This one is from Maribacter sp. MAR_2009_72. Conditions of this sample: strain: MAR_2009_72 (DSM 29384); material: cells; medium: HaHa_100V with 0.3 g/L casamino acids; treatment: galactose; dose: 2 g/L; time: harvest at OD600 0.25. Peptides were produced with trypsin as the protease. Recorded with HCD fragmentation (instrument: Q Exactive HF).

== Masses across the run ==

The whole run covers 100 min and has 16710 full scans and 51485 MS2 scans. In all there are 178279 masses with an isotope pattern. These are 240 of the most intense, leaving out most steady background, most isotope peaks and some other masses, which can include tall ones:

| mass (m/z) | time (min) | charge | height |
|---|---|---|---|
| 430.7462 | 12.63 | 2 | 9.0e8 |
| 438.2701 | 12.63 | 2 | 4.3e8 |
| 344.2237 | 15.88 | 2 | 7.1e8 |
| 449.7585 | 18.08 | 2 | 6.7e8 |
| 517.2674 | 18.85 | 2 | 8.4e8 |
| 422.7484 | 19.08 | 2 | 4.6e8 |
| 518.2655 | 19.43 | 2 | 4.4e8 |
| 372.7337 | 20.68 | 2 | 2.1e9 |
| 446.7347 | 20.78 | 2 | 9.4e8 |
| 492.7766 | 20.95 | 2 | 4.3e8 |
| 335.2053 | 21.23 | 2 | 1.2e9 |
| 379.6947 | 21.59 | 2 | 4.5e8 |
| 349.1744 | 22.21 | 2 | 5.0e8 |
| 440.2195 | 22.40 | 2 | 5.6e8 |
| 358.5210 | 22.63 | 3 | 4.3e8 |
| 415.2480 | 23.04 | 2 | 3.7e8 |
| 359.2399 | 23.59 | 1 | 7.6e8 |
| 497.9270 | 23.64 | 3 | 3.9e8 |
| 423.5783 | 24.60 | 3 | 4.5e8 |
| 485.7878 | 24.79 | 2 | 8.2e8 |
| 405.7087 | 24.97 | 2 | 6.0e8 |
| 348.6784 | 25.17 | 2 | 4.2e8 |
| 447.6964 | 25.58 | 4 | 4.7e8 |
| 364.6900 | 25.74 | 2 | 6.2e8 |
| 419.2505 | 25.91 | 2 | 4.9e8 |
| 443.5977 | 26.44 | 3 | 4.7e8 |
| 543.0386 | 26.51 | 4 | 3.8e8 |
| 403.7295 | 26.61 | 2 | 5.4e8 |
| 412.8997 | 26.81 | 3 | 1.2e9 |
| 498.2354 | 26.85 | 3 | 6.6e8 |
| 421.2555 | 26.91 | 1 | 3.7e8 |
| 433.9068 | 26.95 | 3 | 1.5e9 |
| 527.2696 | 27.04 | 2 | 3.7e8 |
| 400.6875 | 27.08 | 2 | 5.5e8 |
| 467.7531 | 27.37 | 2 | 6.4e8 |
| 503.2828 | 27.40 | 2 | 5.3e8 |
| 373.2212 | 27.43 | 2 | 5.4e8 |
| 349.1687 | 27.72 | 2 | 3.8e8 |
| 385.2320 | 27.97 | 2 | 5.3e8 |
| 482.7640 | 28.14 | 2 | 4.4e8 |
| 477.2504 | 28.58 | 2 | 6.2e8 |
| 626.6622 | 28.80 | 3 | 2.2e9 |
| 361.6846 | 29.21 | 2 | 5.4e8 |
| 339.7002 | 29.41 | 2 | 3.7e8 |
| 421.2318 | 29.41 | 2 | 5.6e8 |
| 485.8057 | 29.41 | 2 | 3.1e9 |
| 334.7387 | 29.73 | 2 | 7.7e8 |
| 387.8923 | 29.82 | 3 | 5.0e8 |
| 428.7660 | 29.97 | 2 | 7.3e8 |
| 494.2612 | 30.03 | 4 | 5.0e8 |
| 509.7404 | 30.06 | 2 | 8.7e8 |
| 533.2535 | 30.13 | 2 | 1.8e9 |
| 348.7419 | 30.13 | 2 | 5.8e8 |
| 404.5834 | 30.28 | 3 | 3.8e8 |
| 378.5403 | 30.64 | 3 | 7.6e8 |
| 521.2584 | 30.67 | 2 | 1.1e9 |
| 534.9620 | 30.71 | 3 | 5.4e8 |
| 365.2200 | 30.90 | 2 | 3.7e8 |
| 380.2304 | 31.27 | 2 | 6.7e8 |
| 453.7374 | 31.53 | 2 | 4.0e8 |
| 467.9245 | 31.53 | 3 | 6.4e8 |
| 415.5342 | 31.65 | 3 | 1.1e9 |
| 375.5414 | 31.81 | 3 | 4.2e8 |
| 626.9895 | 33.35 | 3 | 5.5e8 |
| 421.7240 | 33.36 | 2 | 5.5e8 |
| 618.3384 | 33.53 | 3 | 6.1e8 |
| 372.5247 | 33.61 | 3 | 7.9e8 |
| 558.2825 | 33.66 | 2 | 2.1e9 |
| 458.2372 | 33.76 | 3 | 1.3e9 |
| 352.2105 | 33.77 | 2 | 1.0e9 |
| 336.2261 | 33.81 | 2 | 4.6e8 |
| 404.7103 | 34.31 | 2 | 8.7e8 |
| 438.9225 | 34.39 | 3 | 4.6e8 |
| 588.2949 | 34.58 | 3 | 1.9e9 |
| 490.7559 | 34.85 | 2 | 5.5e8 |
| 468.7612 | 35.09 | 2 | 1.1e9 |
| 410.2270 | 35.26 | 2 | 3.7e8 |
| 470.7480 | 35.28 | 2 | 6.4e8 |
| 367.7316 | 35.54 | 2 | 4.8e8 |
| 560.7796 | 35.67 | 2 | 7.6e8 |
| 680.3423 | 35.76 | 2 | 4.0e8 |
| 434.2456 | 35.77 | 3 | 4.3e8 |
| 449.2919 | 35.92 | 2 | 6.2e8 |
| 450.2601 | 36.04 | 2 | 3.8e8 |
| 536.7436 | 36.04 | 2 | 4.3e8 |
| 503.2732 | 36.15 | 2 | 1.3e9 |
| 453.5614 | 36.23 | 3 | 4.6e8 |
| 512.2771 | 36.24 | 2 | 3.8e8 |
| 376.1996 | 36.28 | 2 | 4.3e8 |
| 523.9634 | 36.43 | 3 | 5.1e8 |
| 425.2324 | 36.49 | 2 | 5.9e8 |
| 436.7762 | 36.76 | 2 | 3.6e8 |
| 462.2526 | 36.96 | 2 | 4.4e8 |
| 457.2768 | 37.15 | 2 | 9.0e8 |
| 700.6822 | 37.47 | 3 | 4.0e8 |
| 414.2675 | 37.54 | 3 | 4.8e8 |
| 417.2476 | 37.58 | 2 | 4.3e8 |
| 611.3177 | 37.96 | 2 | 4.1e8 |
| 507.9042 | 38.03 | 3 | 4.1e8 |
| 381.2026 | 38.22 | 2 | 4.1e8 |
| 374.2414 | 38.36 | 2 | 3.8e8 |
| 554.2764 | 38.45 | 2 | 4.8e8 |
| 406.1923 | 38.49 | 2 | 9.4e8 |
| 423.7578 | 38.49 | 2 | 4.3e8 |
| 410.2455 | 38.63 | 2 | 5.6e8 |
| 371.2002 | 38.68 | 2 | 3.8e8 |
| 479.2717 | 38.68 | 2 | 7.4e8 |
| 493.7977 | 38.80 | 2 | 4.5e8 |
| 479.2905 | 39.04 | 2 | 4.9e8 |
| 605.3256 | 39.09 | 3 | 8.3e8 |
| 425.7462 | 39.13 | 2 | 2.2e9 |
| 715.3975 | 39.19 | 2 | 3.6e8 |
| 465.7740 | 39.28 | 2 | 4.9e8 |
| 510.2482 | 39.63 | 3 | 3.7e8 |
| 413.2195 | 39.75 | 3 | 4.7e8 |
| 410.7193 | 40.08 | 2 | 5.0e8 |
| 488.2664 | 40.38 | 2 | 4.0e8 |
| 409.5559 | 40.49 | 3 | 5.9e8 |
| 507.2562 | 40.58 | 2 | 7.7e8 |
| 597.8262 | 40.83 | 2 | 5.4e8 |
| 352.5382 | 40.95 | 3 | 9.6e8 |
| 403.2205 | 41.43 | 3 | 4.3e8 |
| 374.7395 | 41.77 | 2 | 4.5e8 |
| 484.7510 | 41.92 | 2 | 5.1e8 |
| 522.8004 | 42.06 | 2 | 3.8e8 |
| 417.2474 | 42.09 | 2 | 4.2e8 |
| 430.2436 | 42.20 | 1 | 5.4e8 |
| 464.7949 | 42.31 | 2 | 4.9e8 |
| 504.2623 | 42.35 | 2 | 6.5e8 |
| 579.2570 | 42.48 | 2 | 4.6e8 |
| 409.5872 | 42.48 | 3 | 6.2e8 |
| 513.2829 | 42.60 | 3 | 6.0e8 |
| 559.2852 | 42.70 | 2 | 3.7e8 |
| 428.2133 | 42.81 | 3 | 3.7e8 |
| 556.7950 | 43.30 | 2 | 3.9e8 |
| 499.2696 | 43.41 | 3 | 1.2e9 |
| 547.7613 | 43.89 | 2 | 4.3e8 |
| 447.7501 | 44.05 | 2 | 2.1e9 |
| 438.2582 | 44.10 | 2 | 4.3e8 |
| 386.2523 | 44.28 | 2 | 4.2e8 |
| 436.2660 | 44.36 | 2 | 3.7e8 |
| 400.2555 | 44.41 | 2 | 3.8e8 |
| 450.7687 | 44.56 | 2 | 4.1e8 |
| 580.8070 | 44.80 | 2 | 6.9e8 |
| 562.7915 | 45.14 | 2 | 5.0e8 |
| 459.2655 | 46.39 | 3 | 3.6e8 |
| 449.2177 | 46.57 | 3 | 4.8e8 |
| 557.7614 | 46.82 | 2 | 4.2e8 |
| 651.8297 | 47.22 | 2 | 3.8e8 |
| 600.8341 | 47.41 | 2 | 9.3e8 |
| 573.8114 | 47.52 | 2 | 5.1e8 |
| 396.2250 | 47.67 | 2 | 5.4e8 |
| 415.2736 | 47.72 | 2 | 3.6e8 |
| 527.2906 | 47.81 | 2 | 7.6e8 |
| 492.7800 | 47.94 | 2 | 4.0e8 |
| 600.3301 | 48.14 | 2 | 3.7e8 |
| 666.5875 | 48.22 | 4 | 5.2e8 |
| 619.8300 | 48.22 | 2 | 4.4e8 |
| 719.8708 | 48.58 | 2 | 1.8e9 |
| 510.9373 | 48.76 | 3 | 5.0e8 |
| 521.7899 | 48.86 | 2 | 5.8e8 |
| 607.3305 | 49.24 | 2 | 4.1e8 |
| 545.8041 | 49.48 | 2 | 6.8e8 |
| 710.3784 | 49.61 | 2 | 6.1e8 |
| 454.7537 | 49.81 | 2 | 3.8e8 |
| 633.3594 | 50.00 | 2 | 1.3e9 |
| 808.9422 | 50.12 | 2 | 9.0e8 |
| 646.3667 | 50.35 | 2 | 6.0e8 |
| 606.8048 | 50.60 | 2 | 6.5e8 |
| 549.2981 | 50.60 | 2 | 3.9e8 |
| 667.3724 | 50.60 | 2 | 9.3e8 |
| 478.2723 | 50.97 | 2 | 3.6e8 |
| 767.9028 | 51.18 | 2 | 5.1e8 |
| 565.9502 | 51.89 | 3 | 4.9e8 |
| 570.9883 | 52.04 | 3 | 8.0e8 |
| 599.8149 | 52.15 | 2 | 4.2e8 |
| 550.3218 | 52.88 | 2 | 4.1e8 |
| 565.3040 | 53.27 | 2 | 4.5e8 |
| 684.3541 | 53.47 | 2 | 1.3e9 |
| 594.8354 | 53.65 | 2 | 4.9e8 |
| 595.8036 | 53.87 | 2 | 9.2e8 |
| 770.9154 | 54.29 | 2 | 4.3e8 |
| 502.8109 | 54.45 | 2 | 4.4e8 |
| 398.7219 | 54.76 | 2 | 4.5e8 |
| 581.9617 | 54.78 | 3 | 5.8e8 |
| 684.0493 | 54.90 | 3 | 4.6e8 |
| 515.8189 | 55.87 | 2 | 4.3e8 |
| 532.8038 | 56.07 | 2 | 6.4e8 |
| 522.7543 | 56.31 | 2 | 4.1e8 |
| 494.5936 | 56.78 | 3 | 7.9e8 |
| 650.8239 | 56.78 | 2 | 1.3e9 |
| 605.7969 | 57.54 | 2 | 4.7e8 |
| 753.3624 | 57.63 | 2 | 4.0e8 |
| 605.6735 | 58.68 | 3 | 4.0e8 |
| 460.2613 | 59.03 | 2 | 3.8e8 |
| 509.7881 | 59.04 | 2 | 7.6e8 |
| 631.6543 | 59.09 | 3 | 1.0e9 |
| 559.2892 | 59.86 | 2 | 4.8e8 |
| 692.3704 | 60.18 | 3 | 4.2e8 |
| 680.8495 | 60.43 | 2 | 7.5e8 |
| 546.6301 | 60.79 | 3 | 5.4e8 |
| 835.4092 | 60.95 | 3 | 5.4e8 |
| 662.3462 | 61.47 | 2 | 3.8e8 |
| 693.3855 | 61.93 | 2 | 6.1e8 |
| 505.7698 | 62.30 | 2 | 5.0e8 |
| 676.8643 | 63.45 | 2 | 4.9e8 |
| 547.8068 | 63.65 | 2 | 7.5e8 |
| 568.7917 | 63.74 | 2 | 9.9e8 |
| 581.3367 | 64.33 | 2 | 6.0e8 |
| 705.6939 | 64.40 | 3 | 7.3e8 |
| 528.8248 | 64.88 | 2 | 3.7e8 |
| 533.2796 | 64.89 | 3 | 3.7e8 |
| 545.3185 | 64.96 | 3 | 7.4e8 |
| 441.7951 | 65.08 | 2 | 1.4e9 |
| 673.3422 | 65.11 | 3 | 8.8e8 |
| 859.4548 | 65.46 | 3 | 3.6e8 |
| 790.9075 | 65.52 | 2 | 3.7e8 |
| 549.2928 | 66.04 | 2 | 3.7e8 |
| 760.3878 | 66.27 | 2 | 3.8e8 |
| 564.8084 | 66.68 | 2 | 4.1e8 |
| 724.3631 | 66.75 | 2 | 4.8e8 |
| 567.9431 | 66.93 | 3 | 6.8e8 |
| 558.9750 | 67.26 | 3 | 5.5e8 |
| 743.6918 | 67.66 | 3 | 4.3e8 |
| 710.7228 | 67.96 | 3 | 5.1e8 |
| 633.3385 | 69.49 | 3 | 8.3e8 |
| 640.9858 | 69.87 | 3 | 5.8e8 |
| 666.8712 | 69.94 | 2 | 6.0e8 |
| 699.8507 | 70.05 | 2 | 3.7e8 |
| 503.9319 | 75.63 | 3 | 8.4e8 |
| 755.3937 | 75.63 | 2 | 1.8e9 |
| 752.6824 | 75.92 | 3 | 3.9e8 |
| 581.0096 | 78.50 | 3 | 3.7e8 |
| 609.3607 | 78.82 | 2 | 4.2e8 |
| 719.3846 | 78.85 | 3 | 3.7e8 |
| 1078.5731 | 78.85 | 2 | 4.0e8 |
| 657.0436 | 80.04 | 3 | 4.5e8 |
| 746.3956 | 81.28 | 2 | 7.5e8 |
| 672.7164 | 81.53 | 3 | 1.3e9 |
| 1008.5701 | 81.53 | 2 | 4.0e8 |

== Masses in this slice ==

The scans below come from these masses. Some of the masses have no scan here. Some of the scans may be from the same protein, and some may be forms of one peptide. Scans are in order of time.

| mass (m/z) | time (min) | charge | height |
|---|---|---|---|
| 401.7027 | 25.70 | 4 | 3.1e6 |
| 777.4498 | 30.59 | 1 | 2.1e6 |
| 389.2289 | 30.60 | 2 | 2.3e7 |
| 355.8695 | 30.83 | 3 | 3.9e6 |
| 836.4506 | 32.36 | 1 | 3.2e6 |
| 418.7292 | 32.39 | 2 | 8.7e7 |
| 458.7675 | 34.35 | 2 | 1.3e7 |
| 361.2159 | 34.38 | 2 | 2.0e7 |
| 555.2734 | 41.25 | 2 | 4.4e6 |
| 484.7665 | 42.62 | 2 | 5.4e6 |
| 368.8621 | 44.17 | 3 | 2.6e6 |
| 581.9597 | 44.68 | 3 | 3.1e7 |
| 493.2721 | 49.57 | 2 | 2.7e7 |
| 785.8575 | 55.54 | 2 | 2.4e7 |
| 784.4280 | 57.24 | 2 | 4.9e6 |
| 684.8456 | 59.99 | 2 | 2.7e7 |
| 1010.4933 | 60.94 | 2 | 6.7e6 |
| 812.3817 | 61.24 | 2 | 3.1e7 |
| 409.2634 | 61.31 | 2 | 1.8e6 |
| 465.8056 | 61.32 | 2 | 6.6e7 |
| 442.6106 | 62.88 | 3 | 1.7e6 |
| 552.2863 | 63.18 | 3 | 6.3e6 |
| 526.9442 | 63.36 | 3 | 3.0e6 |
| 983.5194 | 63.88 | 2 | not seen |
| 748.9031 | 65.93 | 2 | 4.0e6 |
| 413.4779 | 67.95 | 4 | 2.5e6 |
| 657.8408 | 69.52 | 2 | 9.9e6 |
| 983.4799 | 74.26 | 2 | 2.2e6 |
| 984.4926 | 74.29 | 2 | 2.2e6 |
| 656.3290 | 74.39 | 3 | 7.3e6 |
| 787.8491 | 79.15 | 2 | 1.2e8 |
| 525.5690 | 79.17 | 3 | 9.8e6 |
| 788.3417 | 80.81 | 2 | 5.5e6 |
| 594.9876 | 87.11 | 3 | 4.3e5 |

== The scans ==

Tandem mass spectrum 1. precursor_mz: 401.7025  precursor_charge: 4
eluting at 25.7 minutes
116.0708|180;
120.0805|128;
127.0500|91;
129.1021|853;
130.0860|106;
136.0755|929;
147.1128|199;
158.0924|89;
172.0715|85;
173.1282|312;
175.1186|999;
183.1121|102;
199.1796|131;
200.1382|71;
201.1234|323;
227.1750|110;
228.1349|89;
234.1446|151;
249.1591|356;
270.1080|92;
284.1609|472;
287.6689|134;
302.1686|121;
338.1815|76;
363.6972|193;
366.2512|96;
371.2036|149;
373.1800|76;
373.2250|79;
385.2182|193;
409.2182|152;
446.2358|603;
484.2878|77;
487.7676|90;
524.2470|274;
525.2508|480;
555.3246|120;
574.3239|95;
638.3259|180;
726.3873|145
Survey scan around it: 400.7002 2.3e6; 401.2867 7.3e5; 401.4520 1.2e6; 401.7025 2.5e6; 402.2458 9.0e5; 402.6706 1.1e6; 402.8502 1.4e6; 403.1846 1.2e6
Call: NDNKEYIGNALHSK at M+1 (85%)
From: Acyl-CoA dehydrogenase (V1I91_01505, A0ABU7IP54, Maribacter cobaltidurans)
Fragment matches:
  147.1128 y1
  234.1446 y2
  371.2036 y3
  484.2878 y4
  555.3246 y5
  726.3873 y7
  363.6972 y7^2
  129.1021 y1-H2O
  130.0860 y1-NH3
  338.1815 LHS internal
  409.2182 ALHS internal
  136.0755 Imm-Y

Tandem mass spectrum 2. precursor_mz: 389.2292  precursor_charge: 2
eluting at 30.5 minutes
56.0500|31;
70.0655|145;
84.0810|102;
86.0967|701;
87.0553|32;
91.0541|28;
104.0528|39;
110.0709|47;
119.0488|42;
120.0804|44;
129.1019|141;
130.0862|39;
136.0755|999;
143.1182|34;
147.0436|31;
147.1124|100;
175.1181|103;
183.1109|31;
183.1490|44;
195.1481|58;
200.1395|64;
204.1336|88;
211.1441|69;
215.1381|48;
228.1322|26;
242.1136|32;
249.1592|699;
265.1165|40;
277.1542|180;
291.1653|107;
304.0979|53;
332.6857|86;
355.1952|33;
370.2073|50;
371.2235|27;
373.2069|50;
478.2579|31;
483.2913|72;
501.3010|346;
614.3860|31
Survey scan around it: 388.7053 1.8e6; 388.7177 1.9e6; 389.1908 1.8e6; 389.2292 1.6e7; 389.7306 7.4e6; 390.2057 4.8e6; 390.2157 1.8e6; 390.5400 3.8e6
Call: YILPSGK (98%)
Fragment matches:
  147.1124 y1
  204.1336 y2
  291.1653 y3
  501.3010 y5
  614.3860 y6
  277.1542 b2
  129.1019 y1-H2O
  130.0862 y1-NH3
  370.2073 y4-H2O
  483.2913 y5-H2O
  249.1592 a2
  183.1490 LP-CO internal
  211.1441 LP internal
  242.1136 PSG internal
  355.1952 LPSG internal
  70.0655 Imm-P
  84.0810 Imm-K-NH3
  86.0967 Imm-L/I
  136.0755 Imm-Y

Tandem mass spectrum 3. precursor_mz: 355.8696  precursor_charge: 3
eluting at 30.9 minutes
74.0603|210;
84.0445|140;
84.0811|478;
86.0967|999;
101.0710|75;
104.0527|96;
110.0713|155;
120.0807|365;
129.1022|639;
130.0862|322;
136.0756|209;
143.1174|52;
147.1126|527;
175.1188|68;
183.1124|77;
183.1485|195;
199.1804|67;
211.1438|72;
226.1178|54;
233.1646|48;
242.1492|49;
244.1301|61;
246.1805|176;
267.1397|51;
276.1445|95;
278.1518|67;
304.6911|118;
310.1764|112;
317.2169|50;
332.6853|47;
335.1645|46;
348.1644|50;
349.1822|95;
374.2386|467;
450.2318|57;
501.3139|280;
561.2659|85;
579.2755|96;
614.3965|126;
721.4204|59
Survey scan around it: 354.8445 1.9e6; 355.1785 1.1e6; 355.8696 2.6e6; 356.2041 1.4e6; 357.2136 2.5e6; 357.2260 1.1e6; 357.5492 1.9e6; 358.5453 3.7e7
Call: TDKSFLGAVK (99%)
From: Putative cysteine ligase BshC (bshC, A0ABY0U3N3, Maribacter dokdonensis)
Fragment matches:
  147.1126 y1
  74.0603 y1^2
  246.1805 y2
  317.2169 y3
  374.2386 y4
  721.4204 y7
  579.2755 b5
  129.1022 y1-H2O
  130.0862 y1-NH3
  561.2659 b5-H2O
  242.1492 LGA internal
  244.1301 DK internal
  84.0811 Imm-K-NH3
  86.0967 Imm-L/I
  120.0807 Imm-F

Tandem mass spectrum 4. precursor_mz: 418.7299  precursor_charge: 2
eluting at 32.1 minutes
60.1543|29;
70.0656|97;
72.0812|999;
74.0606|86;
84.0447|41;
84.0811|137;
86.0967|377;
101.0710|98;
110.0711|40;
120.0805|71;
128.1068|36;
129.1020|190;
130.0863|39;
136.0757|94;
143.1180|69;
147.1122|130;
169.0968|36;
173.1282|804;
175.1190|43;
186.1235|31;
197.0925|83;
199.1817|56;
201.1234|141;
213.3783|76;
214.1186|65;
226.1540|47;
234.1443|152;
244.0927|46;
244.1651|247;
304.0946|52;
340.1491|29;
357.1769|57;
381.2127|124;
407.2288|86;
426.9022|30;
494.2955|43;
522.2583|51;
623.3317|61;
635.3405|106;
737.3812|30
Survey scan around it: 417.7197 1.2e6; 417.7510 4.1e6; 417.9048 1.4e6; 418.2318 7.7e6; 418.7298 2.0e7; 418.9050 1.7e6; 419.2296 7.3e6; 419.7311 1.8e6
Call: VNELFSK (99%)
Fragment matches:
  147.1122 y1
  234.1443 y2
  381.2127 y3
  494.2955 y4
  737.3812 y6
  214.1186 b2
  129.1020 y1-H2O
  130.0863 y1-NH3
  197.0925 b2-NH3
  186.1235 a2
  244.0927 NE internal
  357.1769 NEL internal
  72.0812 Imm-V
  84.0447 Imm-E-H2O
  84.0811 Imm-K-NH3
  86.0967 Imm-L/I
  120.0805 Imm-F

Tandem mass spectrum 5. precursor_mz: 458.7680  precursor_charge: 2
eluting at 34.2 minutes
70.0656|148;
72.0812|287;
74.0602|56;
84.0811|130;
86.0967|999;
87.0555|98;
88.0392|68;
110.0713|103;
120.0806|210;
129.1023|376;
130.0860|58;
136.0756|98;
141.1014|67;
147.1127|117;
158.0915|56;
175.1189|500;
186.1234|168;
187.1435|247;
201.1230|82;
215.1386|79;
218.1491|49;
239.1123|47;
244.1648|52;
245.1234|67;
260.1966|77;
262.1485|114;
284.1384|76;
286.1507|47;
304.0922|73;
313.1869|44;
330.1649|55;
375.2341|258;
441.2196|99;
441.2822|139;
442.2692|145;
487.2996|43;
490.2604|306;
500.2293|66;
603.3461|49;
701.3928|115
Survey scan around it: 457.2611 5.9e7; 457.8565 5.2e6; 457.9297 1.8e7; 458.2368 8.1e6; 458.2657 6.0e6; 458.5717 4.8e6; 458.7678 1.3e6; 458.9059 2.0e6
Call: TLDVVVNR at M+1 (90%)
Fragment matches:
  175.1189 y1
  487.2996 y4
  701.3928 y6
  215.1386 b2
  330.1649 b3
  158.0915 y1-NH3
  74.0602 a1
  187.1435 a2
  313.1869 VVN internal
  72.0812 Imm-V
  86.0967 Imm-L/I
  87.0555 Imm-N
  88.0392 Imm-D

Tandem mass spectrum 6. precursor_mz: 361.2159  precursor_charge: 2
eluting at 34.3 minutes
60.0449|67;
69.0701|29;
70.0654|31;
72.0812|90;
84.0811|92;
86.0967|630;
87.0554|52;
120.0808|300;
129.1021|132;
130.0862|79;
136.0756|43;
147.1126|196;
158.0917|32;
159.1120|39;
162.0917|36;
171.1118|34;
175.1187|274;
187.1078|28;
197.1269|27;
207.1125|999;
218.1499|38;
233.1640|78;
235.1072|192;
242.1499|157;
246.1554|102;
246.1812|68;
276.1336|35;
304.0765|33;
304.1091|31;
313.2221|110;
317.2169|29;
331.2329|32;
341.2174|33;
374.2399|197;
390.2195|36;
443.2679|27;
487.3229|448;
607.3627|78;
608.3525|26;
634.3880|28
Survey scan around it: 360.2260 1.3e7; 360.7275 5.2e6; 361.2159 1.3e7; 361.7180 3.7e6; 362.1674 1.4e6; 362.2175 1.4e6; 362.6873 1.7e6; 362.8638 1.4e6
Compared with scan 3, this peptide measures about 344.17 Da lighter. Shared peaks include scan 3's y1, y2, y3 and y4. Moved by the same mass: scan 3's b5 to 235.1072 (b2 here).
Call: SFLGAVK (98%)
From: Putative cysteine ligase BshC (bshC, A0ABY0U3N3, Maribacter dokdonensis)
Fragment matches:
  147.1126 y1
  246.1812 y2
  317.2169 y3
  374.2399 y4
  487.3229 y5
  634.3880 y6
  235.1072 b2
  129.1021 y1-H2O
  130.0862 y1-NH3
  60.0449 a1
  207.1125 a2
  171.1118 LG internal
  242.1499 LGA internal
  341.2174 LGAV internal
  72.0812 Imm-V
  84.0811 Imm-K-NH3
  86.0967 Imm-L/I
  120.0808 Imm-F

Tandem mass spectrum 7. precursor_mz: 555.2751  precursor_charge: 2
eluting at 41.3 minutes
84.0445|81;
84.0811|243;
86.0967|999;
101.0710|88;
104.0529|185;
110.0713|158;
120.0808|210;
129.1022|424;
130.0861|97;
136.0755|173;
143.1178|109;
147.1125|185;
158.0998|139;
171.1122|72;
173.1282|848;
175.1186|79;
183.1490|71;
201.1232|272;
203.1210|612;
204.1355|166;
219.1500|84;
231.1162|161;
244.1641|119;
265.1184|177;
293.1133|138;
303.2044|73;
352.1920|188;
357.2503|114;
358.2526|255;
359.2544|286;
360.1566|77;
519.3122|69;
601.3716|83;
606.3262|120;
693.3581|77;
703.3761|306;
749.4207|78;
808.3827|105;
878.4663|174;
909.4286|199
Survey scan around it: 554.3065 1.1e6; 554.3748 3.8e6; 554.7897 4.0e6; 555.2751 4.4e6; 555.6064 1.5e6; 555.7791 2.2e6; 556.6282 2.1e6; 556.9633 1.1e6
Call: SLTDQDFVGK (99%)
Fragment matches:
  147.1125 y1
  204.1355 y2
  303.2044 y3
  693.3581 y6
  808.3827 y7
  909.4286 y8
  201.1232 b2
  129.1022 y1-H2O
  130.0861 y1-NH3
  173.1282 a2
  84.0445 Imm-Q-NH3
  84.0811 Imm-K-NH3
  86.0967 Imm-L/I
  101.0710 Imm-Q
  120.0808 Imm-F
Probable co-eluting peptide: MVEMVSTIAK (2+), giving b2 231.1162, b3 360.1566, y5 519.3122, y7 749.4207, y8 878.4663

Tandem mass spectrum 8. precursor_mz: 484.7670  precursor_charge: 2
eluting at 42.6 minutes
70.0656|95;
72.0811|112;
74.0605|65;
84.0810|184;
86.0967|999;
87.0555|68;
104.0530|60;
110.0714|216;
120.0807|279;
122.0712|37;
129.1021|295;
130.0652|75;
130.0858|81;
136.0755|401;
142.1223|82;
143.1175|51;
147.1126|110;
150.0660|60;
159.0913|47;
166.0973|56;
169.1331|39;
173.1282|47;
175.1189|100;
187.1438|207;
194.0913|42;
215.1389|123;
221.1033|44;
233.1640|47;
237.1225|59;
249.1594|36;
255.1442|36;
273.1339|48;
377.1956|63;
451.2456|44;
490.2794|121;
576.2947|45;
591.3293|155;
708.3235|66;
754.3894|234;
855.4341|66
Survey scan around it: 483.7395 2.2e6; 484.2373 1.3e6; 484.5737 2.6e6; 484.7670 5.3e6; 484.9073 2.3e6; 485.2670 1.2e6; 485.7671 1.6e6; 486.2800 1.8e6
Call: LTYTLAMR (99%)
From: Acyl-CoA dehydrogenase (V1I91_01505, A0ABU7IP54, Maribacter cobaltidurans)
Fragment matches:
  175.1189 y1
  377.1956 y3
  490.2794 y4
  591.3293 y5
  754.3894 y6
  855.4341 y7
  215.1389 b2
  187.1438 a2
  74.0605 Imm-T
  86.0967 Imm-L/I
  104.0530 Imm-M
  136.0755 Imm-Y

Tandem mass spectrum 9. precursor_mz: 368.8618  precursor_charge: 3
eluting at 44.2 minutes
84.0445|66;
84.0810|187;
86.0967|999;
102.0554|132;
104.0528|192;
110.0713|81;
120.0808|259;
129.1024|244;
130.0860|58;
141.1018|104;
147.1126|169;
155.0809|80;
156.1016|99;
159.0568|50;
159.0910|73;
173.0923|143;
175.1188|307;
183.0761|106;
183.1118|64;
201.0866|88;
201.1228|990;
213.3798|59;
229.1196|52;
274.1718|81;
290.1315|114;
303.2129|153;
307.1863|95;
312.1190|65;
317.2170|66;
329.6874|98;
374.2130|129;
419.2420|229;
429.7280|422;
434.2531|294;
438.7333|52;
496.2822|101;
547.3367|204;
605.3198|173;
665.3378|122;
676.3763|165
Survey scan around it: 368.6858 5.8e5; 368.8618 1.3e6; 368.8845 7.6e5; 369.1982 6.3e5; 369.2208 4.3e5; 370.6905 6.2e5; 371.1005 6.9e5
Call: DIEAELMKR (99%)
From: Histidine biosynthesis bifunctional protein HisIE (hisI, A0A1H4RVM8, Maribacter dokdonensis)
Fragment matches:
  175.1188 y1
  303.2129 y2
  434.2531 y3
  547.3367 y4
  274.1718 y4^2
  676.3763 y5
  374.2130 y6^2
  438.7333 y7^2
  229.1196 b2
  329.6874 y5-H2O^2
  429.7280 y7-H2O^2
  201.1228 a2
  173.0923 EA-CO internal
  183.0761 EA-H2O internal
  201.0866 EA internal
  84.0445 Imm-E-H2O
  84.0810 Imm-K-NH3
  86.0967 Imm-L/I
  102.0554 Imm-E
  104.0528 Imm-M

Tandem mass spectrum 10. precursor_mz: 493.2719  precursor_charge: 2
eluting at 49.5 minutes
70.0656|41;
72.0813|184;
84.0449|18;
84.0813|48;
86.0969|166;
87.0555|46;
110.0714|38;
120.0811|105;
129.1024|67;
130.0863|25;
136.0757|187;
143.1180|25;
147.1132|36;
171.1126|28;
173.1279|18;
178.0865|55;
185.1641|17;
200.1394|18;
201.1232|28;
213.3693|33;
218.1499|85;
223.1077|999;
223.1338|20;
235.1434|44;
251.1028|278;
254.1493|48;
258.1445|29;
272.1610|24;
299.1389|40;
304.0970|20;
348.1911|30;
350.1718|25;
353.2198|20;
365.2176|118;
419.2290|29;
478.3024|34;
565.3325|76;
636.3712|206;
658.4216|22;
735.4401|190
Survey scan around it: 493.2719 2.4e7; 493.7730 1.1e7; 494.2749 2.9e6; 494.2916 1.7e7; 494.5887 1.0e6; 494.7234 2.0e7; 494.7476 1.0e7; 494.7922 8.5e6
Call: SYVASLFAK (99%)
From: Histidine biosynthesis bifunctional protein HisIE (hisI, A0A1H4RVM8, Maribacter dokdonensis)
Fragment matches:
  147.1132 y1
  218.1499 y2
  365.2176 y3
  478.3024 y4
  565.3325 y5
  636.3712 y6
  735.4401 y7
  251.1028 b2
  350.1718 b3
  129.1024 y1-H2O
  130.0863 y1-NH3
  200.1394 y2-H2O
  201.1232 y2-NH3
  348.1911 y3-NH3
  223.1077 a2
  143.1180 VA-CO internal
  171.1126 VA internal
  254.1493 ASL-H2O internal
  258.1445 VAS internal
  272.1610 ASL internal
  419.2290 ASLF internal
  72.0813 Imm-V
  84.0813 Imm-K-NH3
  86.0969 Imm-L/I
  120.0811 Imm-F
  136.0757 Imm-Y

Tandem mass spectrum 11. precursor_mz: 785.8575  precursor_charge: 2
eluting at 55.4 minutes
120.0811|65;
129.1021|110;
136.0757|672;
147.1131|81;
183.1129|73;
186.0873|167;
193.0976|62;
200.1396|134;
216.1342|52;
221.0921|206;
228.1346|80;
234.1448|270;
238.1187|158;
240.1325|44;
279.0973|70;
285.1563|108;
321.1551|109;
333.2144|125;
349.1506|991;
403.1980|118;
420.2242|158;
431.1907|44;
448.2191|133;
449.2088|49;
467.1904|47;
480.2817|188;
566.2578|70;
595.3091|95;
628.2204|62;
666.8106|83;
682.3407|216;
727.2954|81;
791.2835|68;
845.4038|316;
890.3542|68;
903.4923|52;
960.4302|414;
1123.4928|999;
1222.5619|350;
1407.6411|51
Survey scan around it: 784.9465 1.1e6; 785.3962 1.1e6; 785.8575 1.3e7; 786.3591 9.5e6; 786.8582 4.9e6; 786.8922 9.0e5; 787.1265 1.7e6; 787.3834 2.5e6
Call: YGQVYDYSDFVSK (99%)
Fragment matches:
  147.1131 y1
  234.1448 y2
  333.2144 y3
  480.2817 y4
  595.3091 y5
  682.3407 y6
  845.4038 y7
  960.4302 y8
  1123.4928 y9
  1222.5619 y10
  1407.6411 y12
  221.0921 b2
  349.1506 b3
  448.2191 b4
  129.1021 y1-H2O
  216.1342 y2-H2O
  666.8106 y11-H2O^2
  431.1907 b4-NH3
  193.0976 a2
  321.1551 a3
  420.2242 a4
  186.0873 GQ internal
  200.1396 QV-CO internal
  228.1346 QV internal
  279.0973 YD internal
  285.1563 GQV internal
  120.0811 Imm-F
  136.0757 Imm-Y

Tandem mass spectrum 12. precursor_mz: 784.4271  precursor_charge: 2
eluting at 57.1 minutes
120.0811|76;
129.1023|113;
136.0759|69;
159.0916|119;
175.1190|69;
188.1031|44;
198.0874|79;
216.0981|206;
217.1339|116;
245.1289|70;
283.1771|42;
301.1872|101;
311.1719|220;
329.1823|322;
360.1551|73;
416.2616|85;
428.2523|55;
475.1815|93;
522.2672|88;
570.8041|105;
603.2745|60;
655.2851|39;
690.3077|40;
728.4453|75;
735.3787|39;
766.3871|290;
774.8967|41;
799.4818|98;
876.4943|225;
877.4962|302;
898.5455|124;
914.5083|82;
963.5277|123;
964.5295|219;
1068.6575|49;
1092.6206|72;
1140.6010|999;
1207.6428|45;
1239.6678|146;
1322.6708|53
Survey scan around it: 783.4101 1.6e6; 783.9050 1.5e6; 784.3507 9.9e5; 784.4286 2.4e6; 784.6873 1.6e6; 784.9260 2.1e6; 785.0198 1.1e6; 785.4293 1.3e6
Call: NTIVPEAQLADLAGR (90%)
Fragment matches:
  175.1190 y1
  416.2616 y4
  914.5083 y9
  1140.6010 y11
  570.8041 y11^2
  1239.6678 y12
  216.0981 b2
  329.1823 b3
  428.2523 b4
  198.0874 b2-H2O
  311.1719 b3-H2O
  188.1031 a2
  301.1872 a3

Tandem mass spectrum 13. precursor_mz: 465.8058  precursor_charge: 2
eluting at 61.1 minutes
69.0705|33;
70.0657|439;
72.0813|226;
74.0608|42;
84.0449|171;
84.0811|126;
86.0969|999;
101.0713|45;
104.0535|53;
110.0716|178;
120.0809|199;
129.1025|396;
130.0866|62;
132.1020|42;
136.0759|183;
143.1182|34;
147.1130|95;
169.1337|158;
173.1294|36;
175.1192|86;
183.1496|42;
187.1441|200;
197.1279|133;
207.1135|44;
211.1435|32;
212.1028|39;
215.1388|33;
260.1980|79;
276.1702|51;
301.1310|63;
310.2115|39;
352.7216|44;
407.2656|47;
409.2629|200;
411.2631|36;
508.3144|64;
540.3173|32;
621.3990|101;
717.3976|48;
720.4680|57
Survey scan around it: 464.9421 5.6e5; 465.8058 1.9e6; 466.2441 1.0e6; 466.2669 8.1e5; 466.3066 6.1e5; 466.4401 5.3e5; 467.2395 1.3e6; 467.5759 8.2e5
Call: IPVITFKI (95%)
From: Nucleotide-binding universal stress protein, UspA family (SAMN05192540_3614, A0A1H4TXW4, Maribacter dokdonensis)
Fragment matches:
  132.1020 y1
  260.1980 y2
  407.2656 y3
  508.3144 y4
  621.3990 y5
  720.4680 y6
  409.2629 y7^2
  211.1435 b2
  310.2115 b3
  183.1496 a2
  169.1337 PV-CO internal
  187.1441 IT-CO internal
  197.1279 PV internal
  215.1388 IT internal
  276.1702 FK internal
  411.2631 PVIT internal
  70.0657 Imm-P
  72.0813 Imm-V
  74.0608 Imm-T
  84.0811 Imm-K-NH3
  86.0969 Imm-L/I
  120.0809 Imm-F

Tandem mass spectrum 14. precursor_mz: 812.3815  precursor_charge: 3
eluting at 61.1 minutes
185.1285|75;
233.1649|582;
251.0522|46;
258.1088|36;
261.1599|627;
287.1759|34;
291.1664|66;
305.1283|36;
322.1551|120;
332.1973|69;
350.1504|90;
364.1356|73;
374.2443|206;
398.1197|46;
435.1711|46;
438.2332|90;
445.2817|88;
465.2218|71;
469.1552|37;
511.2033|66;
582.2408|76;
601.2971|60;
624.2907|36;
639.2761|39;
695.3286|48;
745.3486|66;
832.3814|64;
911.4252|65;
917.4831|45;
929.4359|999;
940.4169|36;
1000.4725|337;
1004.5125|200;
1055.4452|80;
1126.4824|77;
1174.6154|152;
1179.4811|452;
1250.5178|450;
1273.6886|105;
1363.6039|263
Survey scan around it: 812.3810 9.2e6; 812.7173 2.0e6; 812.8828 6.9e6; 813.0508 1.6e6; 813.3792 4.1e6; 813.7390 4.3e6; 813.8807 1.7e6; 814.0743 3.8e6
Call: ADAVELGVENVNVANGGMDGNYVK (40%); else ALQYHPDKNPGDSEAEEMFKK at M+1 (5%)
Fragment matches for the first candidate:
  695.3286 y6
  940.4169 y9
  258.1088 b3
  832.3814 y16-NH3^2

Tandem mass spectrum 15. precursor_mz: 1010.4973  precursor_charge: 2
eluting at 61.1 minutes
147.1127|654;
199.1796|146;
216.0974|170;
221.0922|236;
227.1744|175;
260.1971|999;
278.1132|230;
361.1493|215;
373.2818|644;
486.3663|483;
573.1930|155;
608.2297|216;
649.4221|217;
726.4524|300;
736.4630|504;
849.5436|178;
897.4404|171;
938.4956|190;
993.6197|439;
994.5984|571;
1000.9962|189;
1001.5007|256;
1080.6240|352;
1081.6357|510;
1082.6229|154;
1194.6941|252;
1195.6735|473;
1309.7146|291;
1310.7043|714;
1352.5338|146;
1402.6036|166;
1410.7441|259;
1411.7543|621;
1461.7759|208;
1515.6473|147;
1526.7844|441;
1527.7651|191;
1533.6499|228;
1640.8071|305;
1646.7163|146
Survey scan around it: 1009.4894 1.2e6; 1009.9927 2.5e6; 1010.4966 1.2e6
Call: no reliable match
Part of the spectrum fits: YGGTNDTDNSGSISYLIIK (2+), giving y1 147.1127, b2 221.0922, y2 260.1971, b3 278.1132, y3 373.2818, y4 486.3663, b6 608.2297, y6 736.4630, y7 849.5436, y10 1080.6240, y13 1410.7441

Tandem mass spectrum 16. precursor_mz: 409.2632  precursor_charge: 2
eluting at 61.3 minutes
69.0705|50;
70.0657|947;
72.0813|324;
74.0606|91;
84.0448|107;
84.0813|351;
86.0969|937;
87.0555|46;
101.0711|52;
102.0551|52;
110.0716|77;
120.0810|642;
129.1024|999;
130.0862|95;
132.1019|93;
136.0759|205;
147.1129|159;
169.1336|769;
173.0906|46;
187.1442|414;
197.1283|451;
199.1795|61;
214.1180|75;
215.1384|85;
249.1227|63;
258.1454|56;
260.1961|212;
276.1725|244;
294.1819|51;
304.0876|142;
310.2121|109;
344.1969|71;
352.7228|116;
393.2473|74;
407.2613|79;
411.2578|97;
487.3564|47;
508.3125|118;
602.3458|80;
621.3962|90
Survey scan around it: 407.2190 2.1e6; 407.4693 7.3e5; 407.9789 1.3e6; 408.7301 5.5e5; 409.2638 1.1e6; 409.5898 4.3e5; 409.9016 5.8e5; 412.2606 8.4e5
Relative to scan 13, this peptide measures about 113.09 Da lighter. The two peak together, so the shorter may have broken off the longer in the ion source. Shared peaks include scan 13's y1, y2, y3, y4 and y5. Moved by the same mass: scan 13's b3 to 197.1283 (b2 here).
Call: PVITFKI (95%)
From: Nucleotide-binding universal stress protein, UspA family (SAMN05192540_3614, A0A1H4TXW4, Maribacter dokdonensis)
Fragment matches:
  132.1019 y1
  260.1961 y2
  407.2613 y3
  508.3125 y4
  621.3962 y5
  197.1283 b2
  310.2121 b3
  411.2578 b4
  393.2473 b4-H2O
  169.1336 a2
  187.1442 IT-CO internal
  215.1384 IT internal
  249.1227 TF internal
  276.1725 FK internal
  70.0657 Imm-P
  72.0813 Imm-V
  74.0606 Imm-T
  84.0813 Imm-K-NH3
  86.0969 Imm-L/I
  120.0810 Imm-F

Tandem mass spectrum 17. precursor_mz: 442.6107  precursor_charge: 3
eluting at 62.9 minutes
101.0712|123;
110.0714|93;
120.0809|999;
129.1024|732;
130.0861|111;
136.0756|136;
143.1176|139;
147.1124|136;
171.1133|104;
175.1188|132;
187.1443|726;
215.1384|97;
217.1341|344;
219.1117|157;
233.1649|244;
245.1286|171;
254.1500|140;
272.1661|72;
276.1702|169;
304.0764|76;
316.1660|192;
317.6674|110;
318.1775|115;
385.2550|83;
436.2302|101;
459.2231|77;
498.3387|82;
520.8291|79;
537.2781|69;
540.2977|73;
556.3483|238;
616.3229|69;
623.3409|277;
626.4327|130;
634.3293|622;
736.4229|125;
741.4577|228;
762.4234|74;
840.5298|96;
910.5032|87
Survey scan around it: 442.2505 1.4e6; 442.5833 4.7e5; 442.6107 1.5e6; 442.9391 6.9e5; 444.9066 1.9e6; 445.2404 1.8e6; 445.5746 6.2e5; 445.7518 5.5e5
Call: TIASLVDKILPR (99%)
Fragment matches:
  175.1188 y1
  385.2550 y3
  498.3387 y4
  626.4327 y5
  741.4577 y6
  840.5298 y7
  520.8291 y9^2
  556.3483 y10^2
  215.1384 b2
  187.1443 a2

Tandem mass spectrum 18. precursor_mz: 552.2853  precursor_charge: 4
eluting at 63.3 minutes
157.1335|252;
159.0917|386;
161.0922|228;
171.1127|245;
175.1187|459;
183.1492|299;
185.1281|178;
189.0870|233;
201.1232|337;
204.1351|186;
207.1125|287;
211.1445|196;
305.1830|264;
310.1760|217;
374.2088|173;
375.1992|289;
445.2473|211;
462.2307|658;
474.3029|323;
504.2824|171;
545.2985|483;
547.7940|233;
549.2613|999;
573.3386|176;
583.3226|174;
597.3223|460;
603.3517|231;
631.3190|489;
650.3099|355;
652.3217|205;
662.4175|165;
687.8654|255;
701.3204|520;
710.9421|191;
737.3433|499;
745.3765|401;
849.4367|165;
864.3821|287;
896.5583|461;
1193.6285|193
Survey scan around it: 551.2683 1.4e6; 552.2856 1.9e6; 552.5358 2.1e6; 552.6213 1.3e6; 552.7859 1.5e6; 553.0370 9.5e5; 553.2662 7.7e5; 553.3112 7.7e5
Call: STPHLKDIMVAIYSTSSAER (90%)
Fragment matches:
  175.1187 y1
  375.1992 y3
  462.2307 y4
  549.2613 y5
  650.3099 y6
  737.3433 y7
  189.0870 b2
  1193.6285 b11
  597.3223 b11^2
  161.0922 a2

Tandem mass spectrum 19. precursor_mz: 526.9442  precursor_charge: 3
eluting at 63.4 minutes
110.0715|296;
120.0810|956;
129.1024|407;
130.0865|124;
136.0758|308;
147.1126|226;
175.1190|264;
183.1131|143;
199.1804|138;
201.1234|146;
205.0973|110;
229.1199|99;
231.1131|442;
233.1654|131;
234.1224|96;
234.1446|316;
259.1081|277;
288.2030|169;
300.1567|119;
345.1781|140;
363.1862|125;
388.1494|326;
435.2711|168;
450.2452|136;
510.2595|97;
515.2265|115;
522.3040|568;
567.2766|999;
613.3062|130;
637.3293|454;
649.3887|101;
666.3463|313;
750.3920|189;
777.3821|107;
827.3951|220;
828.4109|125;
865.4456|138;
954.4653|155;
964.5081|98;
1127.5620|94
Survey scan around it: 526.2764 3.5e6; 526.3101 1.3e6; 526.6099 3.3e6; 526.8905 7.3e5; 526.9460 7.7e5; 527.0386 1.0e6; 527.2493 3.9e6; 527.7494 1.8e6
Call: VNVHYVDLDSFLR at M+2 (99%)
Fragment matches:
  175.1190 y1
  288.2030 y2
  435.2711 y3
  522.3040 y4
  637.3293 y5
  865.4456 y7
  964.5081 y8
  1127.5620 y9
  450.2452 b4
  613.3062 b5
  827.3951 b7
  201.1234 DL-CO internal
  229.1199 DL internal
  515.2265 HYVD internal
  110.0715 Imm-H
  120.0810 Imm-F
  136.0758 Imm-Y

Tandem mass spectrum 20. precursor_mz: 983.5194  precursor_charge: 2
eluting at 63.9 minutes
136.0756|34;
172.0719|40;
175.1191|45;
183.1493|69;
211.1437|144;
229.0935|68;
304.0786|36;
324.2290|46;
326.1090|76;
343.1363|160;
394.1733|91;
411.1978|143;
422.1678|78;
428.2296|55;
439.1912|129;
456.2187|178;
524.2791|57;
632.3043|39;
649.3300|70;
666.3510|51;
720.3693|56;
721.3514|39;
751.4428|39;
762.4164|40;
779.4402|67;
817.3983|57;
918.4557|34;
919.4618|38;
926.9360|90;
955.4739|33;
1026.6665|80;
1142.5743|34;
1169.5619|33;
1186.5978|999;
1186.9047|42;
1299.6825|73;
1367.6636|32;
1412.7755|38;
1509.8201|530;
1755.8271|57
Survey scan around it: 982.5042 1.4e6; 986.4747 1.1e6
Call: NGGNLPLIPANNWTNTLR at M+1 (90%)
Fragment matches:
  175.1191 y1
  1186.5978 y10
  1299.6825 y11
  1412.7755 y12
  1509.8201 y13
  172.0719 b2
  229.0935 b3
  343.1363 b4
  456.2187 b5
  666.3510 b7
  779.4402 b8
  1169.5619 y10-NH3
  326.1090 b4-NH3
  439.1912 b5-NH3
  649.3300 b7-NH3
  762.4164 b8-NH3
  751.4428 a8
  183.1493 LP-CO internal
  211.1437 LP internal
  324.2290 LPL internal

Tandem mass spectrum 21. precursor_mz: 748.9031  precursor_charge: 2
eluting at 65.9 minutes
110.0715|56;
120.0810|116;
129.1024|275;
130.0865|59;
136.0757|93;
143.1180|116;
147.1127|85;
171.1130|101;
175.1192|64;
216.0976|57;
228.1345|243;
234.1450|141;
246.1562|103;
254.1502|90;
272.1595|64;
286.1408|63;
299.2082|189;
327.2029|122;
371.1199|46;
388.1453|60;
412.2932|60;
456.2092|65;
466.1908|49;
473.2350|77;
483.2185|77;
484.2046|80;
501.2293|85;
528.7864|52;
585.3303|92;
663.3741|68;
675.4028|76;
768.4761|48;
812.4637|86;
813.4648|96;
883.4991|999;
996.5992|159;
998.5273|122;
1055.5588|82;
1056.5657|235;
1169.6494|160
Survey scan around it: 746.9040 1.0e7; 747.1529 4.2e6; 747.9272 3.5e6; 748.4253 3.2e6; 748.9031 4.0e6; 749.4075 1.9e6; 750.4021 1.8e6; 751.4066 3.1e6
Call: TNDGLIPAIIQDAR (90%)
From: Histidine biosynthesis bifunctional protein HisIE (hisI, A0A1H4RVM8, Maribacter dokdonensis)
Fragment matches:
  175.1192 y1
  246.1562 y2
  883.4991 y8
  216.0976 b2
  388.1453 b4
  501.2293 b5
  371.1199 b4-NH3
  483.2185 b5-H2O
  484.2046 b5-NH3
  473.2350 a5
  286.1408 DGL internal

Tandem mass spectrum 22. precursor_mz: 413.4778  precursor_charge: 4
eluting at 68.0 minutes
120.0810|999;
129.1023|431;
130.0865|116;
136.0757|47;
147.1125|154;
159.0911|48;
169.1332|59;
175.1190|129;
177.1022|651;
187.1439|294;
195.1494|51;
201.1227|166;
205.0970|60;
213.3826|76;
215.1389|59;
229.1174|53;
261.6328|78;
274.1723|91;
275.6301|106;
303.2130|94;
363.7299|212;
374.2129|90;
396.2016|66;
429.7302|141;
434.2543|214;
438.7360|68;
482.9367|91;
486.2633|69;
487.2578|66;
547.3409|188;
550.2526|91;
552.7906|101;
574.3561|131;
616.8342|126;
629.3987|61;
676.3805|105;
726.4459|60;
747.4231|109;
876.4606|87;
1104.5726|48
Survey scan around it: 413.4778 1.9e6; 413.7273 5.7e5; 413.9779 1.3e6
Relative to scan 9, the neutral mass is about 546.32 Da heavier. Recurring here: that scan's y1, y2, y3, y4, y4^2, y5, y6^2 and y7^2.
Call: GFTLKDIEAELMKR (99%)
From: Histidine biosynthesis bifunctional protein HisIE (hisI, A0A1H4RVM8, Maribacter dokdonensis)
Fragment matches:
  175.1190 y1
  303.2130 y2
  434.2543 y3
  547.3409 y4
  274.1723 y4^2
  676.3805 y5
  747.4231 y6
  374.2129 y6^2
  876.4606 y7
  438.7360 y7^2
  616.8342 y10^2
  482.9367 y12^3
  205.0970 b2
  429.7302 y7-H2O^2
  486.2633 y8-H2O^2
  177.1022 a2
  187.1439 TL-CO internal
  201.1227 DI-CO internal
  215.1389 TL internal
  229.1174 DI internal
  120.0810 Imm-F

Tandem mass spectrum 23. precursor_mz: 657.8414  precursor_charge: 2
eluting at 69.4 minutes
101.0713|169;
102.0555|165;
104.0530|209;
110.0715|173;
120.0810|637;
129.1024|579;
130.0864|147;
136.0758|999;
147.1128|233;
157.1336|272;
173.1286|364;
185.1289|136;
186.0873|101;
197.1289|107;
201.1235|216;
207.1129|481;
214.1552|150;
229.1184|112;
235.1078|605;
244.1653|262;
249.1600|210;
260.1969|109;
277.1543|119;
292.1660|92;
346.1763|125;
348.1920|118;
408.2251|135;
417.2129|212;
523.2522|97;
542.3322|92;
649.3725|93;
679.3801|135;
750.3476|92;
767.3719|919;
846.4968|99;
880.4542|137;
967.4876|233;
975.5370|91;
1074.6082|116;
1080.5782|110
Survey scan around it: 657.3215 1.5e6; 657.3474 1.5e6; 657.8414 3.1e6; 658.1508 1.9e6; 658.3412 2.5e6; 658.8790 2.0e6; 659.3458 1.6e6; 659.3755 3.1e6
Call: YALSLPFDNFK (99%)
Fragment matches:
  147.1128 y1
  408.2251 y3
  523.2522 y4
  767.3719 y6
  880.4542 y7
  967.4876 y8
  1080.5782 y9
  235.1078 b2
  348.1920 b3
  129.1024 y1-H2O
  130.0864 y1-NH3
  277.1543 y2-NH3
  750.3476 y6-NH3
  417.2129 b4-H2O
  207.1129 a2
  157.1336 AL-CO internal
  173.1286 LS-CO internal
  185.1289 AL internal
  201.1235 LS internal
  120.0810 Imm-F
  136.0758 Imm-Y

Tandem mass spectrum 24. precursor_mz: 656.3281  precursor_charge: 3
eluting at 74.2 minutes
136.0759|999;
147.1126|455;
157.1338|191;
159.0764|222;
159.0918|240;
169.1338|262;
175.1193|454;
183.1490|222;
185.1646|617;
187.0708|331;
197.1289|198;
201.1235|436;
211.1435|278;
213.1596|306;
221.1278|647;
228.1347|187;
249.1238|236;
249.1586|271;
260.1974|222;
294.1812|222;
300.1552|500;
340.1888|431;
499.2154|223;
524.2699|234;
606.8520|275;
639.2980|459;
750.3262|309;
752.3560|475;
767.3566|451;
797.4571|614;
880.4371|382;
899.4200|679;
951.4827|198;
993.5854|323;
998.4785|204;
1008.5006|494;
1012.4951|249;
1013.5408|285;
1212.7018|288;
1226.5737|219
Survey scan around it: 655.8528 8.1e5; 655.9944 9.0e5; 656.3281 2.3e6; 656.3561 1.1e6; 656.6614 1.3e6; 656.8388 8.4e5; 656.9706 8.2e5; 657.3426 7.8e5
Call: VGMPLEISMGALQDETFK at M+1 (99%)
Fragment matches:
  147.1126 y1
  294.1812 y2
  524.2699 y4
  639.2980 y5
  767.3566 y6
  880.4371 y7
  951.4827 y8
  1008.5006 y9
  1226.5737 y11
  750.3262 y6-NH3
  340.1888 PLE internal

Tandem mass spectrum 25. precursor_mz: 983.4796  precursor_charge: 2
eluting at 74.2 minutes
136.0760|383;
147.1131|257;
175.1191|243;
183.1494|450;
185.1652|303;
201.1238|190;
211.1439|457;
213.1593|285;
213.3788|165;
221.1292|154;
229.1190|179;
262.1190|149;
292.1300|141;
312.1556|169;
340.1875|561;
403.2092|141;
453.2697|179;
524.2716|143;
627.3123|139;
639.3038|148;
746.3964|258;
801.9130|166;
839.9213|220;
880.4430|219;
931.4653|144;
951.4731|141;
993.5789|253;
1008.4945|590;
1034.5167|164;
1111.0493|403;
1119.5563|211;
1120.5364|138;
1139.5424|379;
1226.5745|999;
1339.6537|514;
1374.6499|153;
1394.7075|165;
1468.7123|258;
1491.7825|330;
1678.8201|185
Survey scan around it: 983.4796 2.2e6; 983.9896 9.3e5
Call: VGMPLEISMGALQDETFK (90%)
Fragment matches:
  147.1131 y1
  524.2716 y4
  639.3038 y5
  880.4430 y7
  951.4731 y8
  1008.4945 y9
  1139.5424 y10
  1226.5745 y11
  1339.6537 y12
  1468.7123 y13
  1678.8201 y15
  839.9213 y15^2
  627.3123 b6
  340.1875 PLE internal
  453.2697 PLEI internal

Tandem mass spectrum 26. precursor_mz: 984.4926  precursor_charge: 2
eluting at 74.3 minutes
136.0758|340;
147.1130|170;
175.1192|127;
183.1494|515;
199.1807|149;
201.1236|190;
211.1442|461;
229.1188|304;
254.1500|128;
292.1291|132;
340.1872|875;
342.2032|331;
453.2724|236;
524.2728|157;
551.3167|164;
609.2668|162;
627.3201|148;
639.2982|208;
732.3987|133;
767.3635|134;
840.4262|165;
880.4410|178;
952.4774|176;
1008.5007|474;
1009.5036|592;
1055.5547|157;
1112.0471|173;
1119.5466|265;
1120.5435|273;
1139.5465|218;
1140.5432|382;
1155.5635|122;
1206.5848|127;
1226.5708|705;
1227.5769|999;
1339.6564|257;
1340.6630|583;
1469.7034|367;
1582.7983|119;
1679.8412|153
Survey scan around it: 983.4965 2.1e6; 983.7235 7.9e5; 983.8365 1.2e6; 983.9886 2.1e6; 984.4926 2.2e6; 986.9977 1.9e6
Call: VGMPLEISMGALQDETFK at M+2 (99%)
Fragment matches:
  147.1130 y1
  524.2728 y4
  639.2982 y5
  767.3635 y6
  880.4410 y7
  1008.5007 y9
  1139.5465 y10
  1226.5708 y11
  1339.6564 y12
  627.3201 b6
  340.1872 PLE internal
  453.2724 PLEI internal
  1009.5036 y9 iso1
  1140.5432 y10 iso1
  1227.5769 y11 iso1
  1340.6630 y12 iso1

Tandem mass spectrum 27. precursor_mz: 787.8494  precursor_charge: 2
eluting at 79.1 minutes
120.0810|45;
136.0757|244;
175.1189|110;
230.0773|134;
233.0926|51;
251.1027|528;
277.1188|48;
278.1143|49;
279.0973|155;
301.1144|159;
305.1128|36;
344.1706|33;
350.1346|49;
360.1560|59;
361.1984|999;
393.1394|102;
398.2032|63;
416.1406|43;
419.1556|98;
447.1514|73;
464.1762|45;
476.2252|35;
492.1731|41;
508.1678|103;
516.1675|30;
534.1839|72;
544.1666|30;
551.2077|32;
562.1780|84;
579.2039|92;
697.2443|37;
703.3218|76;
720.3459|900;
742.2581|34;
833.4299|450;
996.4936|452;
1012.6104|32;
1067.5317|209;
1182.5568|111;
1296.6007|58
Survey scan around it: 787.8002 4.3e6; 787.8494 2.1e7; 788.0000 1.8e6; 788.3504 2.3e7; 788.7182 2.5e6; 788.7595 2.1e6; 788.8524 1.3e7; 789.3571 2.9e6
Call: DYNDAYLPFDWR (99%)
Fragment matches:
  175.1189 y1
  361.1984 y2
  476.2252 y3
  720.3459 y5
  833.4299 y6
  996.4936 y7
  1067.5317 y8
  1182.5568 y9
  1296.6007 y10
  279.0973 b2
  393.1394 b3
  508.1678 b4
  579.2039 b5
  344.1706 y2-NH3
  703.3218 y5-NH3
  562.1780 b5-NH3
  251.1027 a2
  551.2077 a5
  230.0773 ND internal
  278.1143 YN internal
  301.1144 NDA internal
  350.1346 DAY internal
  360.1560 PFD internal
  464.1762 YNDA internal
  120.0810 Imm-F
  136.0757 Imm-Y

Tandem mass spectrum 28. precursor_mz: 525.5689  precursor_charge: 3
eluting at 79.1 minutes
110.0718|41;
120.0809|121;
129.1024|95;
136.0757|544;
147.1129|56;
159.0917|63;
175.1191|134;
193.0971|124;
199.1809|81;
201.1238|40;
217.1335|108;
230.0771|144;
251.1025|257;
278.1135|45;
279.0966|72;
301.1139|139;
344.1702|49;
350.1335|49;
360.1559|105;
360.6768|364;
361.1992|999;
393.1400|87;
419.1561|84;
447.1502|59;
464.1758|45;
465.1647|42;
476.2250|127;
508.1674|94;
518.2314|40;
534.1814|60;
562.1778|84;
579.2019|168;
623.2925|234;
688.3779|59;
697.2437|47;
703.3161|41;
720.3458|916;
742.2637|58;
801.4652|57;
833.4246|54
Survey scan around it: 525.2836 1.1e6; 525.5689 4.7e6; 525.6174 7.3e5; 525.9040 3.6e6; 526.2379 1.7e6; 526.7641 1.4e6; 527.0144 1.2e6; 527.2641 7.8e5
Same neutral mass as scan 27, in a different charge state and at about the same time. Recurring here: scan 27's b3, b4, b5, y1, y2, y3, y5 and y6.
Call: DYNDAYLPFDWR (99%)
Fragment matches:
  175.1191 y1
  361.1992 y2
  476.2250 y3
  623.2925 y4
  720.3458 y5
  360.6768 y5^2
  833.4246 y6
  279.0966 b2
  393.1400 b3
  508.1674 b4
  579.2019 b5
  742.2637 b6
  344.1702 y2-NH3
  703.3161 y5-NH3
  562.1778 b5-NH3
  251.1025 a2
  230.0771 ND internal
  278.1135 YN internal
  301.1139 NDA internal
  350.1335 DAY internal
  360.1559 PFD internal
  464.1758 YNDA internal
  120.0809 Imm-F
  136.0757 Imm-Y
  159.0917 Imm-W

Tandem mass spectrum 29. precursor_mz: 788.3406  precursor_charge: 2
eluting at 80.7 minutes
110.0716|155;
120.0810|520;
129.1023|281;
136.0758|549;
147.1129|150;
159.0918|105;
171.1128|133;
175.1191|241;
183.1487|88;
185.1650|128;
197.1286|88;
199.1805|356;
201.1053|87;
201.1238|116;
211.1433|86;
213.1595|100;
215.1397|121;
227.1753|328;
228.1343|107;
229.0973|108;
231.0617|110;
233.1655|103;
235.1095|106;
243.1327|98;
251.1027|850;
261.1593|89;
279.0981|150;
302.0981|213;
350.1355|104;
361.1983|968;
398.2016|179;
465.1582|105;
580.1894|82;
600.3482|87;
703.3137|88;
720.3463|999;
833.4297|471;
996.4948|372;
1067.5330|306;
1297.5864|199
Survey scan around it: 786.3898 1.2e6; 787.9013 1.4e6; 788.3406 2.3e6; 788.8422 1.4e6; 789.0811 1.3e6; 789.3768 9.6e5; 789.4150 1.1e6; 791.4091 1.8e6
Relative to scan 28, this peptide measures about 0.98 Da heavier. Recurring here: scan 28's b2, y1, y2, y5 and y6. Moved by the same mass: scan 28's b5 to 580.1894.
Call: DYN(+0.98)DAYLPFDWR (98%)
Fragment matches:
  175.1191 y1
  361.1983 y2
  720.3463 y5
  833.4297 y6
  996.4948 y7
  1067.5330 y8
  1297.5864 y10
  279.0981 b2
  580.1894 b5
  703.3137 y5-NH3
  251.1027 a2
  183.1487 LP-CO internal
  211.1433 LP internal
  231.0617 N(+0.98)D internal
  235.1095 AY internal
  302.0981 N(+0.98)DA internal
  350.1355 DAY internal
  120.0810 Imm-F
  136.0758 Imm-Y
  159.0918 Imm-W

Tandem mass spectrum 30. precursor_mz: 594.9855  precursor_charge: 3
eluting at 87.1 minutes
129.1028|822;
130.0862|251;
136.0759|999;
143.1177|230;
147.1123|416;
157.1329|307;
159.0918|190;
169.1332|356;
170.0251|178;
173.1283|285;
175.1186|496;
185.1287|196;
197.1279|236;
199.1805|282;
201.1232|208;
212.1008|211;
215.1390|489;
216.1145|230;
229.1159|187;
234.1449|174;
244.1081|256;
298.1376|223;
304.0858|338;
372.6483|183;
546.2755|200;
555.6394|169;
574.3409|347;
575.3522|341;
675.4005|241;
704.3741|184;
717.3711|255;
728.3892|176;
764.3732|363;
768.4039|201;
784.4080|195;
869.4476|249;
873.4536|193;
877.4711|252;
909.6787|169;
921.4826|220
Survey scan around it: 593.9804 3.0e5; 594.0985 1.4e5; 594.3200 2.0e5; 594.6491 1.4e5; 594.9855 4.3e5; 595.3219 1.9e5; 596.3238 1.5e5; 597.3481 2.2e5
Call: no confident match

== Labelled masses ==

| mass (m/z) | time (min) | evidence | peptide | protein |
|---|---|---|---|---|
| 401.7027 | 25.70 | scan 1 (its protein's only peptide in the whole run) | NDNKEYIGNALHSK at M+1 | Acyl-CoA dehydrogenase (A0ABU7IP54) (rests on one peptide) |
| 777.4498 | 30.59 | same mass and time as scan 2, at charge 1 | YILPSGK | - |
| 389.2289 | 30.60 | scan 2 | YILPSGK | - |
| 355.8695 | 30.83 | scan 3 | TDKSFLGAVK | bshC |
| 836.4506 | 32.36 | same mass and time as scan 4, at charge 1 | VNELFSK | - |
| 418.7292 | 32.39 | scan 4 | VNELFSK | - |
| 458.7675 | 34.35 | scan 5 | TLDVVVNR at M+1 | - |
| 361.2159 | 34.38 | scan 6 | SFLGAVK | bshC |
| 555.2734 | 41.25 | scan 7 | SLTDQDFVGK | - |
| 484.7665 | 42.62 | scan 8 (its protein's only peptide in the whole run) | LTYTLAMR | Acyl-CoA dehydrogenase (A0ABU7IP54) (rests on one peptide) |
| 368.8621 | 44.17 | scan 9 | DIEAELMKR | hisI |
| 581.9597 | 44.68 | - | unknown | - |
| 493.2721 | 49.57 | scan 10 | SYVASLFAK | hisI |
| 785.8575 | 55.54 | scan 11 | YGQVYDYSDFVSK | - |
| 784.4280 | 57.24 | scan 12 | NTIVPEAQLADLAGR | - |
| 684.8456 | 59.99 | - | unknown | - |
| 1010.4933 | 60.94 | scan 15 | unknown | - |
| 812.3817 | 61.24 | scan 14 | ADAVELGVENVNVANGGMDGNYVK (only a guess) | - |
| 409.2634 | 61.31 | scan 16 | PVITFKI | Nucleotide-binding universal stress protein, UspA family (A0A1H4TXW4) |
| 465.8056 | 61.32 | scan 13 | IPVITFKI | Nucleotide-binding universal stress protein, UspA family (A0A1H4TXW4) |
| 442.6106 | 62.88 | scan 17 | TIASLVDKILPR | - |
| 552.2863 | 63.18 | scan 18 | STPHLKDIMVAIYSTSSAER | - |
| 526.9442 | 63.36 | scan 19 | VNVHYVDLDSFLR at M+2 | - |
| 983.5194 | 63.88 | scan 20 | NGGNLPLIPANNWTNTLR at M+1 | - |
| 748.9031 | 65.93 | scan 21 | TNDGLIPAIIQDAR | hisI |
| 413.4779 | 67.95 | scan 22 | GFTLKDIEAELMKR | hisI |
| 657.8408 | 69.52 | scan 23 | YALSLPFDNFK | - |
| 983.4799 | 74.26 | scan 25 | VGMPLEISMGALQDETFK | - |
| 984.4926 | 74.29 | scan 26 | VGMPLEISMGALQDETFK at M+2 | - |
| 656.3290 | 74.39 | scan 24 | VGMPLEISMGALQDETFK at M+1 | - |
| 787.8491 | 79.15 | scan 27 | DYNDAYLPFDWR | - |
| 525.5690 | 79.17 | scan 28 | DYNDAYLPFDWR | - |
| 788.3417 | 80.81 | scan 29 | DYN(+0.98)DAYLPFDWR | - |
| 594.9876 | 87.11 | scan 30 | unknown | - |

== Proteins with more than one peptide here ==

- Scans 1 and 8: 2 peptides of Acyl-CoA dehydrogenase (V1I91_01505, A0ABU7IP54, Maribacter cobaltidurans). These scans cover residues 304-317 and 625-632 of its 754 residues.
- Scans 3 and 6: 2 peptides of Putative cysteine ligase BshC (bshC, A0ABY0U3N3, Maribacter dokdonensis). These scans cover residues 441-450 of its 534 residues.
- Scans 9, 10, 21 and 22: 4 peptides of Histidine biosynthesis bifunctional protein HisIE (hisI, A0A1H4RVM8, Maribacter dokdonensis). These scans cover residues 11-24, 132-140 and 187-200 of its 202 residues.
- Scans 13 and 16: 2 peptides of Nucleotide-binding universal stress protein, UspA family (SAMN05192540_3614, A0A1H4TXW4, Maribacter dokdonensis). These scans cover residues 266-273 of its 273 residues.